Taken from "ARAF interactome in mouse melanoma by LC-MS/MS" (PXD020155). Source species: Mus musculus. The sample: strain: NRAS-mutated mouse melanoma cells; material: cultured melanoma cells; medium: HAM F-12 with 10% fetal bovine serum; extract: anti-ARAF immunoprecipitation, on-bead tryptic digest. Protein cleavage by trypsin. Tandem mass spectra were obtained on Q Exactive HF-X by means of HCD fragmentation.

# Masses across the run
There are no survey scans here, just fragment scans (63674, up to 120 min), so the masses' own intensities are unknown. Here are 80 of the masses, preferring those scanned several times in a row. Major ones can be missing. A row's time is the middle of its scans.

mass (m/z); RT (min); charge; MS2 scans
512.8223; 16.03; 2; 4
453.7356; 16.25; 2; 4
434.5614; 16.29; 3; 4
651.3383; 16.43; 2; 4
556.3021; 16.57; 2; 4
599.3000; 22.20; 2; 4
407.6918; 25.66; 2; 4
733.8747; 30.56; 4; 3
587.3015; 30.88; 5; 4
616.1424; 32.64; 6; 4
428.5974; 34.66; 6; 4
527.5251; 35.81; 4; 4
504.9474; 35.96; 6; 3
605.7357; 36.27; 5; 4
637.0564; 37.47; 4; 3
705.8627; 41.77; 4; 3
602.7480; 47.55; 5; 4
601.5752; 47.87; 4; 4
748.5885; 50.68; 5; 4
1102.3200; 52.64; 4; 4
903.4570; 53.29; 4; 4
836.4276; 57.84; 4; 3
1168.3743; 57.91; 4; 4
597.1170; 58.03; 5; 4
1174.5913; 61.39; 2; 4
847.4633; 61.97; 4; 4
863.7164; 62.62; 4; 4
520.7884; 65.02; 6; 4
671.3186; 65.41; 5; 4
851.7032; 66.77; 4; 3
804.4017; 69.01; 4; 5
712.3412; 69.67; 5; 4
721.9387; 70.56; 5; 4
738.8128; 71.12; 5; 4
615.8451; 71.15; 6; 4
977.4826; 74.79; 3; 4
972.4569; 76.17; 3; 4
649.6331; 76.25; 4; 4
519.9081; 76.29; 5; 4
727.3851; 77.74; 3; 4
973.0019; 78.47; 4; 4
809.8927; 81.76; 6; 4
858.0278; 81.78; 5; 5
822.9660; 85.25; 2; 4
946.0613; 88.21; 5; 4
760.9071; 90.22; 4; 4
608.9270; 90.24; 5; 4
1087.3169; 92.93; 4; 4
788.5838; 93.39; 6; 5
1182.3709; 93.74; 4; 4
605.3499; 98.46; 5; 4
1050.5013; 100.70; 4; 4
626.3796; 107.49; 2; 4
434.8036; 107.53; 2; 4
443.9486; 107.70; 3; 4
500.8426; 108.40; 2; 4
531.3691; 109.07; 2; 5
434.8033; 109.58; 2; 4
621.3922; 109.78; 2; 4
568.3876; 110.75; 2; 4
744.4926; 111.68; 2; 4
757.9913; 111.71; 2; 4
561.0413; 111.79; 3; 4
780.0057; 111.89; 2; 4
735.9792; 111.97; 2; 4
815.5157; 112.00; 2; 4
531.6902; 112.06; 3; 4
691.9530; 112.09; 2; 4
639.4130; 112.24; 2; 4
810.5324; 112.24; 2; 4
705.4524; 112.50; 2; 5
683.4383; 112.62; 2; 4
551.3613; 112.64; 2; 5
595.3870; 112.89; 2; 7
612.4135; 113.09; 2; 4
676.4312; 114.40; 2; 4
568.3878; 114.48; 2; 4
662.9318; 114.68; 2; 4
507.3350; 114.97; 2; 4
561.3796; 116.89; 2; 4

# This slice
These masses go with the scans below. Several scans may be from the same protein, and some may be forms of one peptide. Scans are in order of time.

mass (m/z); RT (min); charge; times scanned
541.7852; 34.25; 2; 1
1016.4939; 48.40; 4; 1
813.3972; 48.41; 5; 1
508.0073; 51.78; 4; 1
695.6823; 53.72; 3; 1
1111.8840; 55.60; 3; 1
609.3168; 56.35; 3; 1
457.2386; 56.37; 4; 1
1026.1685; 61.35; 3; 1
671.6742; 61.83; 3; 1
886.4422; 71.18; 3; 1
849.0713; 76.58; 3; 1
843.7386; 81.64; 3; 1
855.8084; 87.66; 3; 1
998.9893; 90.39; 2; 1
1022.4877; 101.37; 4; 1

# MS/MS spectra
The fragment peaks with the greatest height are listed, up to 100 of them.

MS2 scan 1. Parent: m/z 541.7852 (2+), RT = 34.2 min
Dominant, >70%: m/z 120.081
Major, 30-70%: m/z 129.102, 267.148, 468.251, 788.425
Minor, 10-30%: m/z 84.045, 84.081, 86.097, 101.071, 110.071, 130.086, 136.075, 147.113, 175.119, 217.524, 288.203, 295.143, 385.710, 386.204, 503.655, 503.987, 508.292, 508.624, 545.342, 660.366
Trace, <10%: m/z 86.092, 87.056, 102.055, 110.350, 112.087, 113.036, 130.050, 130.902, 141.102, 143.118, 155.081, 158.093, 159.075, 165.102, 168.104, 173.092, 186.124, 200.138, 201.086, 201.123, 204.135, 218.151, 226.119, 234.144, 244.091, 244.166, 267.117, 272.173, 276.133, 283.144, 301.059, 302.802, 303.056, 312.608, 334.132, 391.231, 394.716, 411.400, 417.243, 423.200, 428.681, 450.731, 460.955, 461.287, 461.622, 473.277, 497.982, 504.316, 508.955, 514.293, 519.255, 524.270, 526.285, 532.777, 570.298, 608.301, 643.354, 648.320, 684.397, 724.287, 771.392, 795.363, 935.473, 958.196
Proposed sequence: FFQDKELR, firm, 99%
Interpreted peaks: imm. E-H2O 84.045, imm. K-NH3 84.081, imm. L/I 86.097, imm. Q 101.071, imm. E 102.055, imm. R-NH3 112.087, imm. F 120.081, y_1-NH3 158.093, y_1 175.119, int(QD) 244.091, a_2 267.148, int(FQ) 276.133, y_2 288.203, b_2 295.143, y_6-H2O^2+ 385.710, y_6-NH3^2+ 386.204, y_6^2+ 394.716, y_3 417.243, b_3 423.200, y_7^2+ 468.251, int(FQDK) 519.255, p-H2O^2+ 532.777, y_4 545.342, b_5-H2O 648.320, y_5 660.366, y_6-NH3 771.392, y_6 788.425, b_6 795.363

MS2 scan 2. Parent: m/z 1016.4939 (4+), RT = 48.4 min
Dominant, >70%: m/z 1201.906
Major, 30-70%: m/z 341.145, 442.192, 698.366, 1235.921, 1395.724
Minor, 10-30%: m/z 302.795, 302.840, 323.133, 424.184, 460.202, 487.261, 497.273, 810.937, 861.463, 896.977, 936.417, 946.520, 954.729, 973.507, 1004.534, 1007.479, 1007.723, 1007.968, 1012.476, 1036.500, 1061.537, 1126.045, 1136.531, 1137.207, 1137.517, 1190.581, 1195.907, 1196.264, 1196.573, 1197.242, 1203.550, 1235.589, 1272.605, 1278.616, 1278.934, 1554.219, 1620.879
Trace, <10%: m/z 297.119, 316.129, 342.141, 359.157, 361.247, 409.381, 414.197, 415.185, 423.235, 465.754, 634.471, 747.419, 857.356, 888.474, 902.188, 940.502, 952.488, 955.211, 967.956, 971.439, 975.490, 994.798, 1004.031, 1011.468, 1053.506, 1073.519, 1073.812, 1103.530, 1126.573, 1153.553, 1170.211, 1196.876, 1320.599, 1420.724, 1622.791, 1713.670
Proposed sequence: ETQTPVTAQPKEDEEEEDDVATPKPPVEPEEEKTLK, good, 90%
Interpreted peaks: b_3-H2O 341.145, b_3 359.157, y_3 361.247, b_4-H2O 442.192, b_4 460.202, y_8^2+ 487.261, y_12^2+ 698.366, y_6 747.419, y_14^2+ 810.937, y_15^2+ 861.463, y_16-NH3^2+ 888.474, y_16^2+ 896.977, y_17^2+ 946.520, b_17^2+ 971.439, y_8 973.507, y_18^2+ 1004.031, y_18^2+ iso1 1004.534, y_27^3+ 1036.500, b_10 1053.506, y_19^2+ 1061.537, y_20^2+ 1126.045, y_30^3+ 1136.531, y_21^2+ 1190.581, y_32^3+ 1201.906, y_33^3+ 1235.589, y_33^3+ iso1 1235.921, y_12 1395.724, y_27^2+ 1554.219, y_14 1620.879

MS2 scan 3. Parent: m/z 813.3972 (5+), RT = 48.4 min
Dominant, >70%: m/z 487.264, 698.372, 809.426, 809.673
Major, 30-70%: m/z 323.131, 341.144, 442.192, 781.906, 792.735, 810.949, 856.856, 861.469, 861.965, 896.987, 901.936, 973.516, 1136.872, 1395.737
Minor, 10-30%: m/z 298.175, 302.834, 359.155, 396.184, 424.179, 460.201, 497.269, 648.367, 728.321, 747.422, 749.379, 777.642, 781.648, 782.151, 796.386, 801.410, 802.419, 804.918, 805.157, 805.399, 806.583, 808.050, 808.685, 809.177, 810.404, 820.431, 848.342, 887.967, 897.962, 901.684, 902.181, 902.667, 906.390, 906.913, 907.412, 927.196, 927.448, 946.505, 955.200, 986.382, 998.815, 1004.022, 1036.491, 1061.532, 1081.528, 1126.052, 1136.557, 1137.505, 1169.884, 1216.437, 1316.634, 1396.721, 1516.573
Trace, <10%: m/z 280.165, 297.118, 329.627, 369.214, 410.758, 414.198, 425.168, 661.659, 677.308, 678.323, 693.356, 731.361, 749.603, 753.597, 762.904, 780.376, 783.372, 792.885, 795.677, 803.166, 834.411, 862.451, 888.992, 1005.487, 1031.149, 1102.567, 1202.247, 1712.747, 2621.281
The same neutral mass as scan 2, at another charge and at about the same time. Recurring here: that scan's y_15^2+, y_16^2+, y_17^2+, y_18^2+, y_19^2+, y_20^2+, y_27^3+ and y_30^3+.
Proposed sequence: ETQTPVTAQPKEDEEEEDDVATPKPPVEPEEEKTLK, good, 90%
Interpreted peaks: int(TPV-H2O) 280.165, int(TPV) 298.175, b_3-H2O 341.144, b_3 359.155, int(PVTA) 369.214, b_4-H2O 442.192, b_4 460.201, y_8^2+ 487.264, int(PVTAQ) 497.269, int(PKPPVE) 648.367, y_12^2+ 698.372, y_6 747.422, y_14-NH3^2+ 802.419, b_8-H2O 810.404, y_14^2+ 810.949, y_15^2+ 861.469, y_15^2+ iso1 861.965, y_16-H2O^2+ 887.967, y_16^2+ 896.987, b_16^2+ 906.913, b_16^2+ iso1 907.412, y_17^2+ 946.505, y_8 973.516, y_18^2+ 1004.022, y_27^3+ 1036.491, y_19^2+ 1061.532, y_9 1102.567, y_20^2+ 1126.052, y_30^3+ 1136.557, y_12 1395.737, y_23-NH3 2621.281

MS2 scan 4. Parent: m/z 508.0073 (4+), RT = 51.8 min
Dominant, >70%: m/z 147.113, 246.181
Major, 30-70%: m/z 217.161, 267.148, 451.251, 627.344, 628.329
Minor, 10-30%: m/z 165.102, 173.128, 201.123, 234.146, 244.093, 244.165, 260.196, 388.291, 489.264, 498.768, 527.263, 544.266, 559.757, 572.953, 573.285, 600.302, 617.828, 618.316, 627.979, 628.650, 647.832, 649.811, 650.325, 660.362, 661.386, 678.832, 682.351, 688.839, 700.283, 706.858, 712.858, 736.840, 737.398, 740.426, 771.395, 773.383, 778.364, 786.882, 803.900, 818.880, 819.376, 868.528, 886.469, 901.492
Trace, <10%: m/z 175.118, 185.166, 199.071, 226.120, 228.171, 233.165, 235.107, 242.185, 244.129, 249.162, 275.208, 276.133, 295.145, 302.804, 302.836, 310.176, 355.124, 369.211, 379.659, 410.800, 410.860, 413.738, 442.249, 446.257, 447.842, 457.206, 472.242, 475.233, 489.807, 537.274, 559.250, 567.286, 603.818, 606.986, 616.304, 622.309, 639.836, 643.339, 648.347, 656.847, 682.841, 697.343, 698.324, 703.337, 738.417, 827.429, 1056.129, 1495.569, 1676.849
Proposed sequence: FFQDKELRSM(ox)IEQDVK, firm, 99%
Interpreted peaks: y_1 147.113, y_2-H2O 228.171, y_2 246.181, a_2 267.148, b_2 295.145, y_4-NH3 472.242, y_4 489.264, b_9-H2O^2+ 567.286, y_5-H2O 600.302, y_10^2+ 617.828, y_5 618.316, y_15^3+ 627.979, b_10^2+ 649.811, y_11^2+ 682.351, b_11-H2O^2+ 697.343, y_12-H2O^2+ 737.398, y_13^2+ 803.900

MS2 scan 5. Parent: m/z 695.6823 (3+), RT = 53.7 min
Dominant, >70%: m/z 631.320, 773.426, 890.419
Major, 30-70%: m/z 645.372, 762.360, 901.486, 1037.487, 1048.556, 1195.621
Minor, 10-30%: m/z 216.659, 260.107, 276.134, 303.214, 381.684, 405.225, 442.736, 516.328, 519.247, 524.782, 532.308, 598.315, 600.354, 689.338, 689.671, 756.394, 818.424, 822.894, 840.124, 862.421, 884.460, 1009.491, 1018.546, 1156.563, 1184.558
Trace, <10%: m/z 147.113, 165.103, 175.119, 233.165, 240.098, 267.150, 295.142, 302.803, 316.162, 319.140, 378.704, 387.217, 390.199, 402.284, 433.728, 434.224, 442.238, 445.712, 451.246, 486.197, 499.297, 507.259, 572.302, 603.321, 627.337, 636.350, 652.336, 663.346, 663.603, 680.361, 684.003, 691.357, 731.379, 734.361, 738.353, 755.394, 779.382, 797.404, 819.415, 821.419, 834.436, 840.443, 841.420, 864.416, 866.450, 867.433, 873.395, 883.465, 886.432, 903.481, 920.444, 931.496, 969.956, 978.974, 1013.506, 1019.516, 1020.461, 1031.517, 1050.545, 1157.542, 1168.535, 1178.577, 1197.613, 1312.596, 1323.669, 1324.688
Proposed sequence: RTFPEMQFFQQENVRK, firm, 99%
Interpreted peaks: y_1 147.113, int(MQ) 260.107, int(FF-CO) 267.150, int(QF) 276.134, int(FF) 295.142, y_2 303.214, b_5^2+ 316.162, y_6-NH3^2+ 378.704, b_6^2+ 381.684, y_6^2+ 387.217, y_3 402.284, b_3 405.225, y_7-H2O^2+ 442.238, y_7-NH3^2+ 442.736, b_7^2+ 445.712, y_7^2+ 451.246, y_4-NH3 499.297, y_4 516.328, b_8^2+ 519.247, y_8^2+ 524.782, y_9^2+ 598.315, a_5 603.321, b_5 631.320, y_5 645.372, a_6 734.361, y_6-NH3 756.394, b_6 762.360, y_6 773.426, a_7 862.421, b_7-NH3 873.395, y_7-NH3 884.460, b_7 890.419, y_7 901.486, a_8 1009.491, b_8-NH3 1020.461, b_8 1037.487, y_8 1048.556, a_9 1156.563, b_9 1184.558, y_9 1195.621, y_10 1323.669

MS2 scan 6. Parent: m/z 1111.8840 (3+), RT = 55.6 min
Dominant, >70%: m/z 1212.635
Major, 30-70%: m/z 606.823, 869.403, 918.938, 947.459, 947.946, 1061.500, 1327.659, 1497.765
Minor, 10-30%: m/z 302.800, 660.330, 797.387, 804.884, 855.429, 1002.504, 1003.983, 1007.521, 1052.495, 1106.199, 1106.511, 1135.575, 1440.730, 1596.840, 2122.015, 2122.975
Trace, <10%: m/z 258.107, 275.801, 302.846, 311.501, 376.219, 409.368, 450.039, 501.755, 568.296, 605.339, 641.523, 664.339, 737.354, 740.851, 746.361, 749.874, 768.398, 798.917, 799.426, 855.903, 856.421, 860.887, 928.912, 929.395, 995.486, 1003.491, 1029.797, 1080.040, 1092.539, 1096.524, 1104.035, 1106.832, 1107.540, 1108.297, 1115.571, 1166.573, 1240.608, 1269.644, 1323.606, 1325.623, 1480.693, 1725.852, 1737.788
Proposed sequence: SVSETRHPLQSEEQEVGIDPLFSYSNKTR, firm, 99%
Interpreted peaks: int(EQ) 258.107, y_8^2+ 501.755, b_10^2+ 568.296, y_5 605.339, y_10^2+ 606.823, b_6 660.330, y_11^2+ 664.339, b_13^2+ 740.851, y_6 768.398, b_7 797.387, y_14^2+ 798.917, y_14^2+ iso1 799.426, b_14^2+ 804.884, y_7 855.429, b_15-NH3^2+ 860.887, b_15^2+ 869.403, b_16^2+ 918.938, b_17^2+ 947.459, b_18-NH3^2+ 995.486, y_8 1002.504, b_18^2+ 1003.983, b_9 1007.521, b_19-H2O^2+ 1052.495, b_19^2+ 1061.500, p-NH3^3+ 1106.199, y_9 1115.571, b_10 1135.575, b_21^2+ 1166.573, y_10 1212.635, y_11 1327.659, y_12 1440.730, b_13 1480.693, y_13 1497.765, y_14 1596.840, y_15 1725.852, b_15 1737.788, b_19 2122.015

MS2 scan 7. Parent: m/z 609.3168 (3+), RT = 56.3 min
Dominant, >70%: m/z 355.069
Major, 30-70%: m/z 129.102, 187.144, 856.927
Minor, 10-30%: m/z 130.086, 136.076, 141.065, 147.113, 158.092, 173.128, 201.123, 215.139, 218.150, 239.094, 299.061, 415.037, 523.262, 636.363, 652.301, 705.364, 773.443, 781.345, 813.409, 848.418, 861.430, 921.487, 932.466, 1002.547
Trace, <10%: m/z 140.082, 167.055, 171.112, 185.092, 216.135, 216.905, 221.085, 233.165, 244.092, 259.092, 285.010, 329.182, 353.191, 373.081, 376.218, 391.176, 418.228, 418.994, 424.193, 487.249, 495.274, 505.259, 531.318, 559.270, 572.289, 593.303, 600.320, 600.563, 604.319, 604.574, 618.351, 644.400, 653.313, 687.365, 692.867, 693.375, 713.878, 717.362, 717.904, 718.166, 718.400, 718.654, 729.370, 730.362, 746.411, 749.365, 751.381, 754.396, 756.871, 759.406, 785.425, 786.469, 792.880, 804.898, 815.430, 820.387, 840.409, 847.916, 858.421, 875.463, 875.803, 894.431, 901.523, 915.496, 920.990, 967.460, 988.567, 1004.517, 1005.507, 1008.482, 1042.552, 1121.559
Proposed sequence: LSLNRQFFDERWSK, firm, 99%
Interpreted peaks: y_1-H2O 129.102, y_1-NH3 130.086, y_1 147.113, a_2 173.128, b_2 201.123, y_2-H2O 216.135, y_5^2+ 353.191, y_5-H2O 687.365, y_5 705.364, y_11^2+ 756.871, y_12-NH3^2+ 804.898, y_12^2+ 813.409, y_6 820.387, b_13^2+ 840.409, y_13-H2O^2+ 847.916, y_13-NH3^2+ 848.418, y_13^2+ 856.927, y_7 967.460, b_9 1121.559
Likely interfering peptide: HSQAVEELADQLEQTK (3+, m/z 609.30): y_3 376.218, b_4 424.193, y_4 505.259, b_5 523.262, b_6 652.301, b_7 781.345, y_7 861.430, b_8 894.431, y_8 932.466

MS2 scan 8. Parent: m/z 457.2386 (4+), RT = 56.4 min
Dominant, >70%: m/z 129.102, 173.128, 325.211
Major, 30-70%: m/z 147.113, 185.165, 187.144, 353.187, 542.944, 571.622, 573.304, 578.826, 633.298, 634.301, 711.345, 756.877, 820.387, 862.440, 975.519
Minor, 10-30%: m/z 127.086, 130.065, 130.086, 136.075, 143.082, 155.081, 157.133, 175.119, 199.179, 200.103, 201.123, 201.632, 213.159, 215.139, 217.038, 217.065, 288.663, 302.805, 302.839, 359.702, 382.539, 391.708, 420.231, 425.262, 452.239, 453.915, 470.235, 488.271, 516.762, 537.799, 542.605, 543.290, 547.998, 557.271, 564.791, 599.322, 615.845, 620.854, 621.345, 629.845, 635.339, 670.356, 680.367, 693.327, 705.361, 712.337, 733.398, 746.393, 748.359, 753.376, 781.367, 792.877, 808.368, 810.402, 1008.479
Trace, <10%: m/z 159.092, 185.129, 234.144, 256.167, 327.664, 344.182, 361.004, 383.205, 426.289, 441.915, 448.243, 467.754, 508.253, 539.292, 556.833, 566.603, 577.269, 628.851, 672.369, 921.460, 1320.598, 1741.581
Same neutral mass as scan 7, in a different charge state and at about the same time. The peaks in common include that scan's b_2, y_1, y_5, y_5^2+, y_6 and y_11^2+.
Proposed sequence: LSLNRQFFDERWSK, firm, 99%
Interpreted peaks: y_1-H2O 129.102, y_1-NH3 130.086, y_1 147.113, imm. W 159.092, a_2 173.128, b_2 201.123, y_2 234.144, y_4^2+ 288.663, y_5-H2O^2+ 344.182, y_5^2+ 353.187, y_3 420.231, y_12^3+ 542.605, y_12^3+ iso1 542.944, y_13^3+ 571.622, y_5 705.361, y_11-NH3^2+ 748.359, y_11^2+ 756.877, y_6 820.387

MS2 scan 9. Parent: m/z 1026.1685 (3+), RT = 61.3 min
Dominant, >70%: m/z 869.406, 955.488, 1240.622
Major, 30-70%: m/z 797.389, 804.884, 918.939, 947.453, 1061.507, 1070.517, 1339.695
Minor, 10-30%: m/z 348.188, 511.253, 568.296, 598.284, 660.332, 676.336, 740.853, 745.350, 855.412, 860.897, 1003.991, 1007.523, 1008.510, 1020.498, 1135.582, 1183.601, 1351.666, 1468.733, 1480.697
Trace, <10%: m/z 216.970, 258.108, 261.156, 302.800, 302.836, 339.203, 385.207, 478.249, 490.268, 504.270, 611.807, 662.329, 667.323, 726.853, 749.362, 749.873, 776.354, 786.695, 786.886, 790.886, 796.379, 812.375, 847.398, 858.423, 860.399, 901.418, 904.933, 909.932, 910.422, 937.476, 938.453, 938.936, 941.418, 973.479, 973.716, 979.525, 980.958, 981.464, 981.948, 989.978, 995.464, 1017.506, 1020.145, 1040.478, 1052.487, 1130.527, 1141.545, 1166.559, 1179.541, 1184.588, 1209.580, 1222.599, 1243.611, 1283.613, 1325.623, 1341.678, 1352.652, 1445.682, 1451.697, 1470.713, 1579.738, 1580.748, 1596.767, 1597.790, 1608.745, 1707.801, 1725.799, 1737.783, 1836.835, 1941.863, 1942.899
Against scan 6, the neutral mass is about 257.15 Da lighter. Recurring here: that scan's b_14^2+, b_15, b_15^2+, b_16^2+, b_17^2+, b_18^2+, b_19^2+ and b_21^2+. Shifted by that mass: that scan's y_5 to 348.188 (y_3 here), y_6 to 511.253 (y_4 here), y_7 to 598.284 (y_5 here), y_8 to 745.350 (y_6 here), y_9 to 858.423 (y_7 here).
Proposed sequence: SVSETRHPLQSEEQEVGIDPLFSYSNK, firm, 99%
Interpreted peaks: int(EQ) 258.108, y_2 261.156, int(PLQ) 339.203, y_3 348.188, int(VGID) 385.207, y_8^2+ 478.249, b_9^2+ 504.270, y_4 511.253, b_10^2+ 568.296, y_5 598.284, b_11^2+ 611.807, b_6 660.332, b_12-H2O^2+ 667.323, b_12^2+ 676.336, b_13^2+ 740.853, y_6 745.350, b_14-NH3^2+ 796.379, b_7 797.389, b_14^2+ 804.884, y_7 858.423, b_15-H2O^2+ 860.399, b_15-NH3^2+ 860.897, b_15^2+ 869.406, b_16-H2O^2+ 909.932, b_16-NH3^2+ 910.422, b_16^2+ 918.939, y_8-H2O 937.476, y_8-NH3 938.453, b_17-NH3^2+ 938.936, b_17^2+ 947.453, y_8 955.488, a_9 979.525, b_18-NH3^2+ 995.464, b_18^2+ 1003.991, b_9 1007.523, p-NH3^3+ 1020.498, y_9-H2O 1052.487, b_19^2+ 1061.507, y_9 1070.517, b_10 1135.582, b_21^2+ 1166.559, y_10 1183.601, b_11 1222.599, y_11 1240.622, b_23^2+ 1283.613, y_12 1339.695, b_12 1351.666, y_25^2+ 1445.682, y_13-NH3 1451.697, y_13 1468.733, b_13 1480.697, y_14-NH3 1579.738, y_14-NH3 iso1 1580.748, y_14 1596.767, b_14 1608.745, y_15-H2O 1707.801, b_15 1737.783, y_16-H2O 1836.835

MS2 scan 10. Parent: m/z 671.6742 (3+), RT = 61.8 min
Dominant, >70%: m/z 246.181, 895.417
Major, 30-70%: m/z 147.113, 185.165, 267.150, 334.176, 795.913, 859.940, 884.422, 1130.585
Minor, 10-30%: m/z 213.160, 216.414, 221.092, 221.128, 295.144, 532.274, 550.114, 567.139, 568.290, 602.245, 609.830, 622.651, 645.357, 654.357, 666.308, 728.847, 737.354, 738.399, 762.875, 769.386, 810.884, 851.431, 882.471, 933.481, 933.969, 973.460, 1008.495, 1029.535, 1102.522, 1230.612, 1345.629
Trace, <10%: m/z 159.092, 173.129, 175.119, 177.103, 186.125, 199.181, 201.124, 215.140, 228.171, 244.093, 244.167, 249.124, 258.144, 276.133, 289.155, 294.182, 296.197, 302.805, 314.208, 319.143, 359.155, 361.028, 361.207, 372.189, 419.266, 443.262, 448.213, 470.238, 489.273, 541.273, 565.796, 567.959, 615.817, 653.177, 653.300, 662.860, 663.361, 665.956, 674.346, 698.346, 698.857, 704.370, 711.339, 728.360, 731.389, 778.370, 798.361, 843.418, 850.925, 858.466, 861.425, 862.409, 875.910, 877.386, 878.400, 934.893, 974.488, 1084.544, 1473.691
Relative to scan 4, the neutral mass is about 16.00 Da lighter. The peaks in common include that scan's b_2, y_1, y_2 and y_4. Moved by the same mass, divided by the ion's charge: that scan's y_10^2+ to 609.830, y_11^2+ to 674.346, y_13^2+ to 795.913, y_15^3+ to 622.651.
Proposed sequence: FFQDKELRSMIEQDVK, firm, 99%
Interpreted peaks: y_1 147.113, y_2-H2O 228.171, y_2 246.181, a_2 267.150, b_2 295.144, y_3 361.207, int(QDK) 372.189, y_4 489.273, y_10^2+ 609.830, y_15^3+ 622.651, y_11^2+ 674.346, b_11^2+ 698.346, y_6 731.389, y_12^2+ 738.399, b_12^2+ 762.875, y_13^2+ 795.913, y_14-H2O^2+ 850.925, y_14-NH3^2+ 851.431, y_14^2+ 859.940, b_14-NH3^2+ 875.910, b_14^2+ 884.422, y_15^2+ 933.481, b_15^2+ 933.969
Likely interfering peptide: VITFIDLAGHEK (2+, m/z 671.87): b_2 213.160, b_3 314.208, y_4 470.238, y_5 541.273, y_6 654.357, y_7 769.386, y_8 882.471, y_9 1029.535, y_10 1130.585

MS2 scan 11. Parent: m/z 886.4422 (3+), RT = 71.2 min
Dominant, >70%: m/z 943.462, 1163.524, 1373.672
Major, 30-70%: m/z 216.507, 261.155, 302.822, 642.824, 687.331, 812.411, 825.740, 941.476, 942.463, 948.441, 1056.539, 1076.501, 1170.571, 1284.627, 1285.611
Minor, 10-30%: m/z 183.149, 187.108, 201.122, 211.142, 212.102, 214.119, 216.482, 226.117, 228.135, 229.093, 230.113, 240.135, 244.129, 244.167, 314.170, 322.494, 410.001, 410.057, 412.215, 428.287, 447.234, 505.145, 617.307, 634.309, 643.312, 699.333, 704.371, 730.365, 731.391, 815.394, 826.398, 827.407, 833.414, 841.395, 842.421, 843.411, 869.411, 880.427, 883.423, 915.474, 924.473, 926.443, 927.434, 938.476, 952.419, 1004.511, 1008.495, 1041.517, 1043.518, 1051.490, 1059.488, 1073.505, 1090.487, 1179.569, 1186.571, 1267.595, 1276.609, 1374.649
Proposed sequence: KAAGQQDLMINNPLSQDEGSLWNK, firm, 99%
Interpreted peaks: int(PL-CO) 183.149, int(LS) 201.122, int(PL) 211.142, int(NP) 212.102, int(IN) 228.135, int(NN) 229.093, y_2-NH3 244.129, y_2 261.155, int(NPLS) 412.215, y_3 447.234, b_12-NH3^2+ 634.309, b_12^2+ 642.824, y_12^2+ 687.331, b_7 699.333, y_6 704.371, b_8 812.411, y_7-H2O 815.394, y_7 833.414, p-H2O^3+ 880.427, b_9-NH3 926.443, b_9 943.462, y_8 948.441, b_10 1056.539, y_9-NH3 1059.488, y_9 1076.501, y_10 1163.524, b_11 1170.571, b_12-NH3 1267.595, y_11 1276.609, b_12 1284.627, y_12 1373.672

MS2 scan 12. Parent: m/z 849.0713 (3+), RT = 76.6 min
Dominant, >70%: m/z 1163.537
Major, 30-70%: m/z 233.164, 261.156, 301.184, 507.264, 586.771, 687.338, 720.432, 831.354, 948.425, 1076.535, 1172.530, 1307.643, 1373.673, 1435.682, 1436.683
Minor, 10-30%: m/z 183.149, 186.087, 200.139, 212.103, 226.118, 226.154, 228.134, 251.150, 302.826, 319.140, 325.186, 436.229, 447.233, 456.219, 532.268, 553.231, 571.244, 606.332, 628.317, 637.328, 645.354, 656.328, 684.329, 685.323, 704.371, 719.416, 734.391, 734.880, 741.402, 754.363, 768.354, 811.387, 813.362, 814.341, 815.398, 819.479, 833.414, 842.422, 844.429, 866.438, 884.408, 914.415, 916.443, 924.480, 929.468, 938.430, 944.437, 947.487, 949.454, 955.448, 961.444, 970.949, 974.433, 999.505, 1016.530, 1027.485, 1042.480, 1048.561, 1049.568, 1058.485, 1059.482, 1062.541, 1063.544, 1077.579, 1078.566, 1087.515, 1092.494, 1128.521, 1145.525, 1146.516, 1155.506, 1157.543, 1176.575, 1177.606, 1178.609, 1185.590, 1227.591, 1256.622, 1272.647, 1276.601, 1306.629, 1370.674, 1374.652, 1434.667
Compared with scan 11, this peptide measures about 112.11 Da lighter. The peaks in common include that scan's y_3, y_6, y_7, y_8, y_10, y_11, y_12 and y_12^2+. Shifted by that mass: that scan's b_9 to 831.354 (b_8 here), b_10 to 944.437 (b_9 here), b_12 to 1172.530 (b_11 here).
Proposed sequence: AAGQQDLM(ox)INNPLSQDEGSLWNK, firm, 99%
Interpreted peaks: y_2 261.156, int(NPL) 325.186, y_3 447.233, b_5 456.219, b_6-H2O 553.231, b_6 571.244, b_7 684.329, y_12^2+ 687.338, y_6 704.371, b_8-H2O 813.362, b_8-NH3 814.341, y_7-H2O 815.398, b_8 831.354, y_7 833.414, b_9 944.437, y_8 948.425, b_10 1058.485, y_9-NH3 1059.482, y_10-H2O 1145.525, y_10-NH3 1146.516, b_11-NH3 1155.506, y_10 1163.537, b_11 1172.530, y_11 1276.601, y_12 1373.673

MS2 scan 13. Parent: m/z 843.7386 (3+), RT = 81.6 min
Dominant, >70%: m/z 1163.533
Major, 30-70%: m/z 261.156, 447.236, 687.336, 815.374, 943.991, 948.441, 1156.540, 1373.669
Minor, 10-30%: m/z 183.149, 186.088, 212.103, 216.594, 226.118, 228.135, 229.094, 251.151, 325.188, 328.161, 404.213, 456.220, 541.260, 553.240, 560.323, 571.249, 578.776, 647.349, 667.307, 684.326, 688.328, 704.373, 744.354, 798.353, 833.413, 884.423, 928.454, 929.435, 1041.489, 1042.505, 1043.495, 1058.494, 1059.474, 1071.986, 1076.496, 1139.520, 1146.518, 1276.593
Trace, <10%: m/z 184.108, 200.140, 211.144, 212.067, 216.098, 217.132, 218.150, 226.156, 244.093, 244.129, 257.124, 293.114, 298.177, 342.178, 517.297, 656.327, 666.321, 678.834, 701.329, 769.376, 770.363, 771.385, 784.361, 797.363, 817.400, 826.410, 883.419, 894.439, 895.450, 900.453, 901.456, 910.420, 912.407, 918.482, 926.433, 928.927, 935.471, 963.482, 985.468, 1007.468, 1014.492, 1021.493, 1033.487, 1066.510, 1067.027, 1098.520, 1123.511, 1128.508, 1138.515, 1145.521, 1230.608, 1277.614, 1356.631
Against scan 12, this peptide measures about 16.00 Da lighter. Shared peaks include scan 12's y_2, y_3, y_6, y_7, y_8, y_10, y_12 and y_12^2+. Shifted by that mass: scan 12's b_8 to 815.374, b_9 to 928.454, b_10 to 1042.505, b_11 to 1156.540.
Proposed sequence: AAGQQDLMINNPLSQDEGSLWNK, firm, 99%
Interpreted peaks: int(PL-CO) 183.149, int(NP-CO) 184.108, int(GQ) 186.088, int(IN-CO) 200.140, int(PL) 211.144, int(NP) 212.103, int(SQ) 216.098, int(IN) 228.135, int(NN) 229.094, int(QD) 244.093, y_2-NH3 244.129, int(QQ) 257.124, y_2 261.156, int(PLS) 298.177, int(NPL) 325.188, b_4 328.161, int(INN) 342.178, y_3 447.236, b_5 456.220, int(PLSQD) 541.260, b_6-H2O 553.240, y_4 560.323, b_6 571.249, y_5 647.349, b_7-H2O 666.321, b_7-NH3 667.307, y_12-NH3^2+ 678.834, b_7 684.326, y_12^2+ 687.336, y_6 704.373, y_13^2+ 744.354, b_8-H2O 797.363, b_8-NH3 798.353, b_8 815.374, y_7 833.413, a_9 900.453, a_9 iso1 901.456, b_9 928.454, y_8 948.441, b_10 1042.505, y_9-H2O 1058.494, y_9-NH3 1059.474, y_9 1076.496, b_11-H2O 1138.515, b_11-NH3 1139.520, y_10-H2O 1145.521, y_10-NH3 1146.518, b_11 1156.540, y_10 1163.533, y_12-NH3 1356.631, y_12 1373.669

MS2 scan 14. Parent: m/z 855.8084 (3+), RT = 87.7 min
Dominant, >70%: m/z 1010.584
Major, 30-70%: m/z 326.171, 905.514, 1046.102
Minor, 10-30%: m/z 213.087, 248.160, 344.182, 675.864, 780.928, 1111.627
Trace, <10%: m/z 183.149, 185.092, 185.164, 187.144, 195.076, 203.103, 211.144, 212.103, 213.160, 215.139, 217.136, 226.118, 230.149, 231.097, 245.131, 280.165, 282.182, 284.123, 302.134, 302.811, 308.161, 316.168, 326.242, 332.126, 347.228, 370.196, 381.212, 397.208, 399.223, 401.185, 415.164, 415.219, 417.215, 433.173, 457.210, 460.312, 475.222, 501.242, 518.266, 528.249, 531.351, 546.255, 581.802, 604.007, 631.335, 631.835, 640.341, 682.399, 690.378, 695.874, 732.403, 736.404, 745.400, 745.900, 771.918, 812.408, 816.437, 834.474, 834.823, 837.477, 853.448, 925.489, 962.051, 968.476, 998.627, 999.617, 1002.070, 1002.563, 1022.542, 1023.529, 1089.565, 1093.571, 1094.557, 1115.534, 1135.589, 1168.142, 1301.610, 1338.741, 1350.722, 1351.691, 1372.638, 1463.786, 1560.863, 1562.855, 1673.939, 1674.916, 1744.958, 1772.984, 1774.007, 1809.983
Proposed sequence: ETLMAPIPFARPQDLGPTVAIVTK, firm, 99%
Interpreted peaks: int(PI-CO) 183.149, int(TL-CO) 187.144, a_2 203.103, int(PI) 211.144, b_2-H2O 213.087, int(TL) 215.139, int(LM-CO) 217.136, int(PQ) 226.118, y_2-H2O 230.149, b_2 231.097, int(LM) 245.131, y_2 248.160, int(API) 282.182, int(LMA) 316.168, b_3-H2O 326.171, b_3 344.182, y_3 347.228, int(TLMA) 417.215, b_4-H2O 457.210, y_4 460.312, b_4 475.222, a_5 518.266, b_5-H2O 528.249, y_5 531.351, b_5 546.255, int(PIPFAR) 682.399, b_8 853.448, y_17^2+ 905.514, y_18^2+ 962.051, y_10 998.627, y_19-NH3^2+ 1002.070, y_19-NH3^2+ iso1 1002.563, y_19^2+ 1010.584, y_20^2+ 1046.102, y_21^2+ 1111.627
Likely interfering peptide: VLILGSGGLSIGQAGEFDYSGSQAIK (3+, m/z 856.45): b_2 213.160, b_3 326.242, y_7 690.378, y_10 1115.534, y_13 1372.638

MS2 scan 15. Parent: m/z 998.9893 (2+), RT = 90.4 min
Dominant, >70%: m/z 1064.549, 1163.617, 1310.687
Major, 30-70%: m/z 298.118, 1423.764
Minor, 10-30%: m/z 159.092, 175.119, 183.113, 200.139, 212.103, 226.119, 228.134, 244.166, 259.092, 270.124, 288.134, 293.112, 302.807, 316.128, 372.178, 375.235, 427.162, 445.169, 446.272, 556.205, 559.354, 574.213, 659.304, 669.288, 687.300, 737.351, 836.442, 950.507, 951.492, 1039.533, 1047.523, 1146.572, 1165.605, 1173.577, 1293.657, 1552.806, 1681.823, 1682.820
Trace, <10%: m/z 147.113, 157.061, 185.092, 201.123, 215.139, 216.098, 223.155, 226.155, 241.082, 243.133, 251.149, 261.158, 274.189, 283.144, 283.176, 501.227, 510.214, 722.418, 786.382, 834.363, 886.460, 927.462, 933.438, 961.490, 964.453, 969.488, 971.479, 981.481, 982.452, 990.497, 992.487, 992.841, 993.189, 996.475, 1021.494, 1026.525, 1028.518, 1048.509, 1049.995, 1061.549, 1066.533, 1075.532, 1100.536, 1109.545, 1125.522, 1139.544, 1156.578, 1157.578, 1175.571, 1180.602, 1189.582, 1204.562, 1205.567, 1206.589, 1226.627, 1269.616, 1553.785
Proposed sequence: EWEELFVNNNYLATVR, firm, 99%
Interpreted peaks: imm. W 159.092, y_1 175.119, int(TV-H2O) 183.113, int(TV) 201.123, int(EL-CO) 215.139, int(EE-H2O) 241.082, int(EL) 243.133, int(EE) 259.092, int(LF) 261.158, y_2 274.189, a_2 288.134, b_2-H2O 298.118, b_2 316.128, int(EEL) 372.178, y_3 375.235, b_3-H2O 427.162, b_3 445.169, y_4 446.272, b_4-H2O 556.205, y_5 559.354, b_4 574.213, a_5 659.304, b_5-H2O 669.288, b_5 687.300, y_6 722.418, b_6 834.363, b_7 933.438, y_8 950.507, y_9-NH3 1047.523, y_9 1064.549, y_10-NH3 1146.572, y_10 1163.617, y_11-NH3 1293.657, y_11 1310.687, y_12 1423.764, y_13 1552.806, y_14 1681.823, y_14 iso1 1682.820

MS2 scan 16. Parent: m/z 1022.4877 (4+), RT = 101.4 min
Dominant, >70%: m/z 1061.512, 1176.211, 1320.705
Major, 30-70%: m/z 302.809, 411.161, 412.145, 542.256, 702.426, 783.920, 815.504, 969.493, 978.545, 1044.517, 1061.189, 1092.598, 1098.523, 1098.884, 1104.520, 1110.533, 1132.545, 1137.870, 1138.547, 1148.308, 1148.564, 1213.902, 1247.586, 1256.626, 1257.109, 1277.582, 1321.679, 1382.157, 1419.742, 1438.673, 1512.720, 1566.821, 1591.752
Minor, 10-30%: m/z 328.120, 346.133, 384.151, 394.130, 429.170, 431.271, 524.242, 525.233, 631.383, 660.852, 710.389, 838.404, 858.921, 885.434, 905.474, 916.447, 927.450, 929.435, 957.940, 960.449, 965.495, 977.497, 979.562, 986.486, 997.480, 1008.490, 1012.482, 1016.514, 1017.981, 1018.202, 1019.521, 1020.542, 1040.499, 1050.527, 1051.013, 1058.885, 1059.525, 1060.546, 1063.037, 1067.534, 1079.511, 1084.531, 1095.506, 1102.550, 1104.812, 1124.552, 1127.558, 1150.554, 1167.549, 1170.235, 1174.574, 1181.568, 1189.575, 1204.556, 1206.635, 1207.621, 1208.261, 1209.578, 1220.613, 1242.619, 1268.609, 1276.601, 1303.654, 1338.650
Proposed sequence: GSNSTLDTEGTFNSYMKEWEELFVNNNYLATVRQK selected as M+1, good, 85% / GSNSTLDTEGTFN(deam)SYMKEWEELFVNNNYLATVRQK, speculative, 15%
The extra dalton could be deamidation or an isotope peak.
Interpreted peaks, assuming the first: b_4-H2O 328.120, b_4 346.133, b_5-H2O 429.170, y_3 431.271, b_6-H2O 542.256, y_5 631.383, y_11^2+ 660.852, y_6 702.426, y_12^2+ 710.389, y_13^2+ 783.920, y_7 815.504, y_16^2+ 969.493, y_8 978.545, y_24^3+ 1008.490, p-NH3^4+ 1017.981, y_26^3+ 1061.189, y_9 1092.598, y_28^3+ 1137.870, y_29^3+ 1176.211, y_10 1206.635, y_30^3+ 1213.902, y_31^3+ 1247.586, y_20^2+ 1256.626, y_32^3+ 1276.601, y_11-NH3 1303.654, y_11 1320.705, y_12 1419.742, y_23^2+ 1438.673, y_13 1566.821

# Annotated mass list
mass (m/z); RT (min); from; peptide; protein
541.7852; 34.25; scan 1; FFQDKELR; Tbc1d5
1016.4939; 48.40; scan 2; ETQTPVTAQPKEDEEEEDDVATPKPPVEPEEEKTLK; Dync1i2
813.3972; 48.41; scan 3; ETQTPVTAQPKEDEEEEDDVATPKPPVEPEEEKTLK; Dync1i2
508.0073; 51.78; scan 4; FFQDKELRSM(ox)IEQDVK; Tbc1d5
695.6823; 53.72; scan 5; RTFPEMQFFQQENVRK; Tbc1d5
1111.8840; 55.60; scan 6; SVSETRHPLQSEEQEVGIDPLFSYSNKTR; Tbc1d5
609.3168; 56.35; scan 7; LSLNRQFFDERWSK; Dync1i2
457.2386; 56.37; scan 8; LSLNRQFFDERWSK; Dync1i2
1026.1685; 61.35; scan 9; SVSETRHPLQSEEQEVGIDPLFSYSNK; Tbc1d5
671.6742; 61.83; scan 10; FFQDKELRSMIEQDVK; Tbc1d5
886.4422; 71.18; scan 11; KAAGQQDLMINNPLSQDEGSLWNK; Tbc1d5
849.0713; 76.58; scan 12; AAGQQDLM(ox)INNPLSQDEGSLWNK; Tbc1d5
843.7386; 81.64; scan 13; AAGQQDLMINNPLSQDEGSLWNK; Tbc1d5
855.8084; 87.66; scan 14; ETLMAPIPFARPQDLGPTVAIVTK; Tbc1d5
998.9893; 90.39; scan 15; EWEELFVNNNYLATVR; Tbc1d5
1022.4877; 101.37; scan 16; GSNSTLDTEGTFNSYMKEWEELFVNNNYLATVRQK selected as M+1; Tbc1d5

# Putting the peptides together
- Scans 1, 4, 5, 6, 9, 10, 11, 12, 13, 14, 15 and 16: 10 peptides of TBC1 domain family member 5 (Tbc1d5, Q80XQ2). These scans cover residues 4-32, 41-75, 129-184 and 277-300 of its 815 residues.
- Scans 2, 3, 7 and 8: 2 peptides of Cytoplasmic dynein 1 intermediate chain 2 (Dync1i2, O88487). These scans cover residues 133-168 and 239-252 of its 612 residues.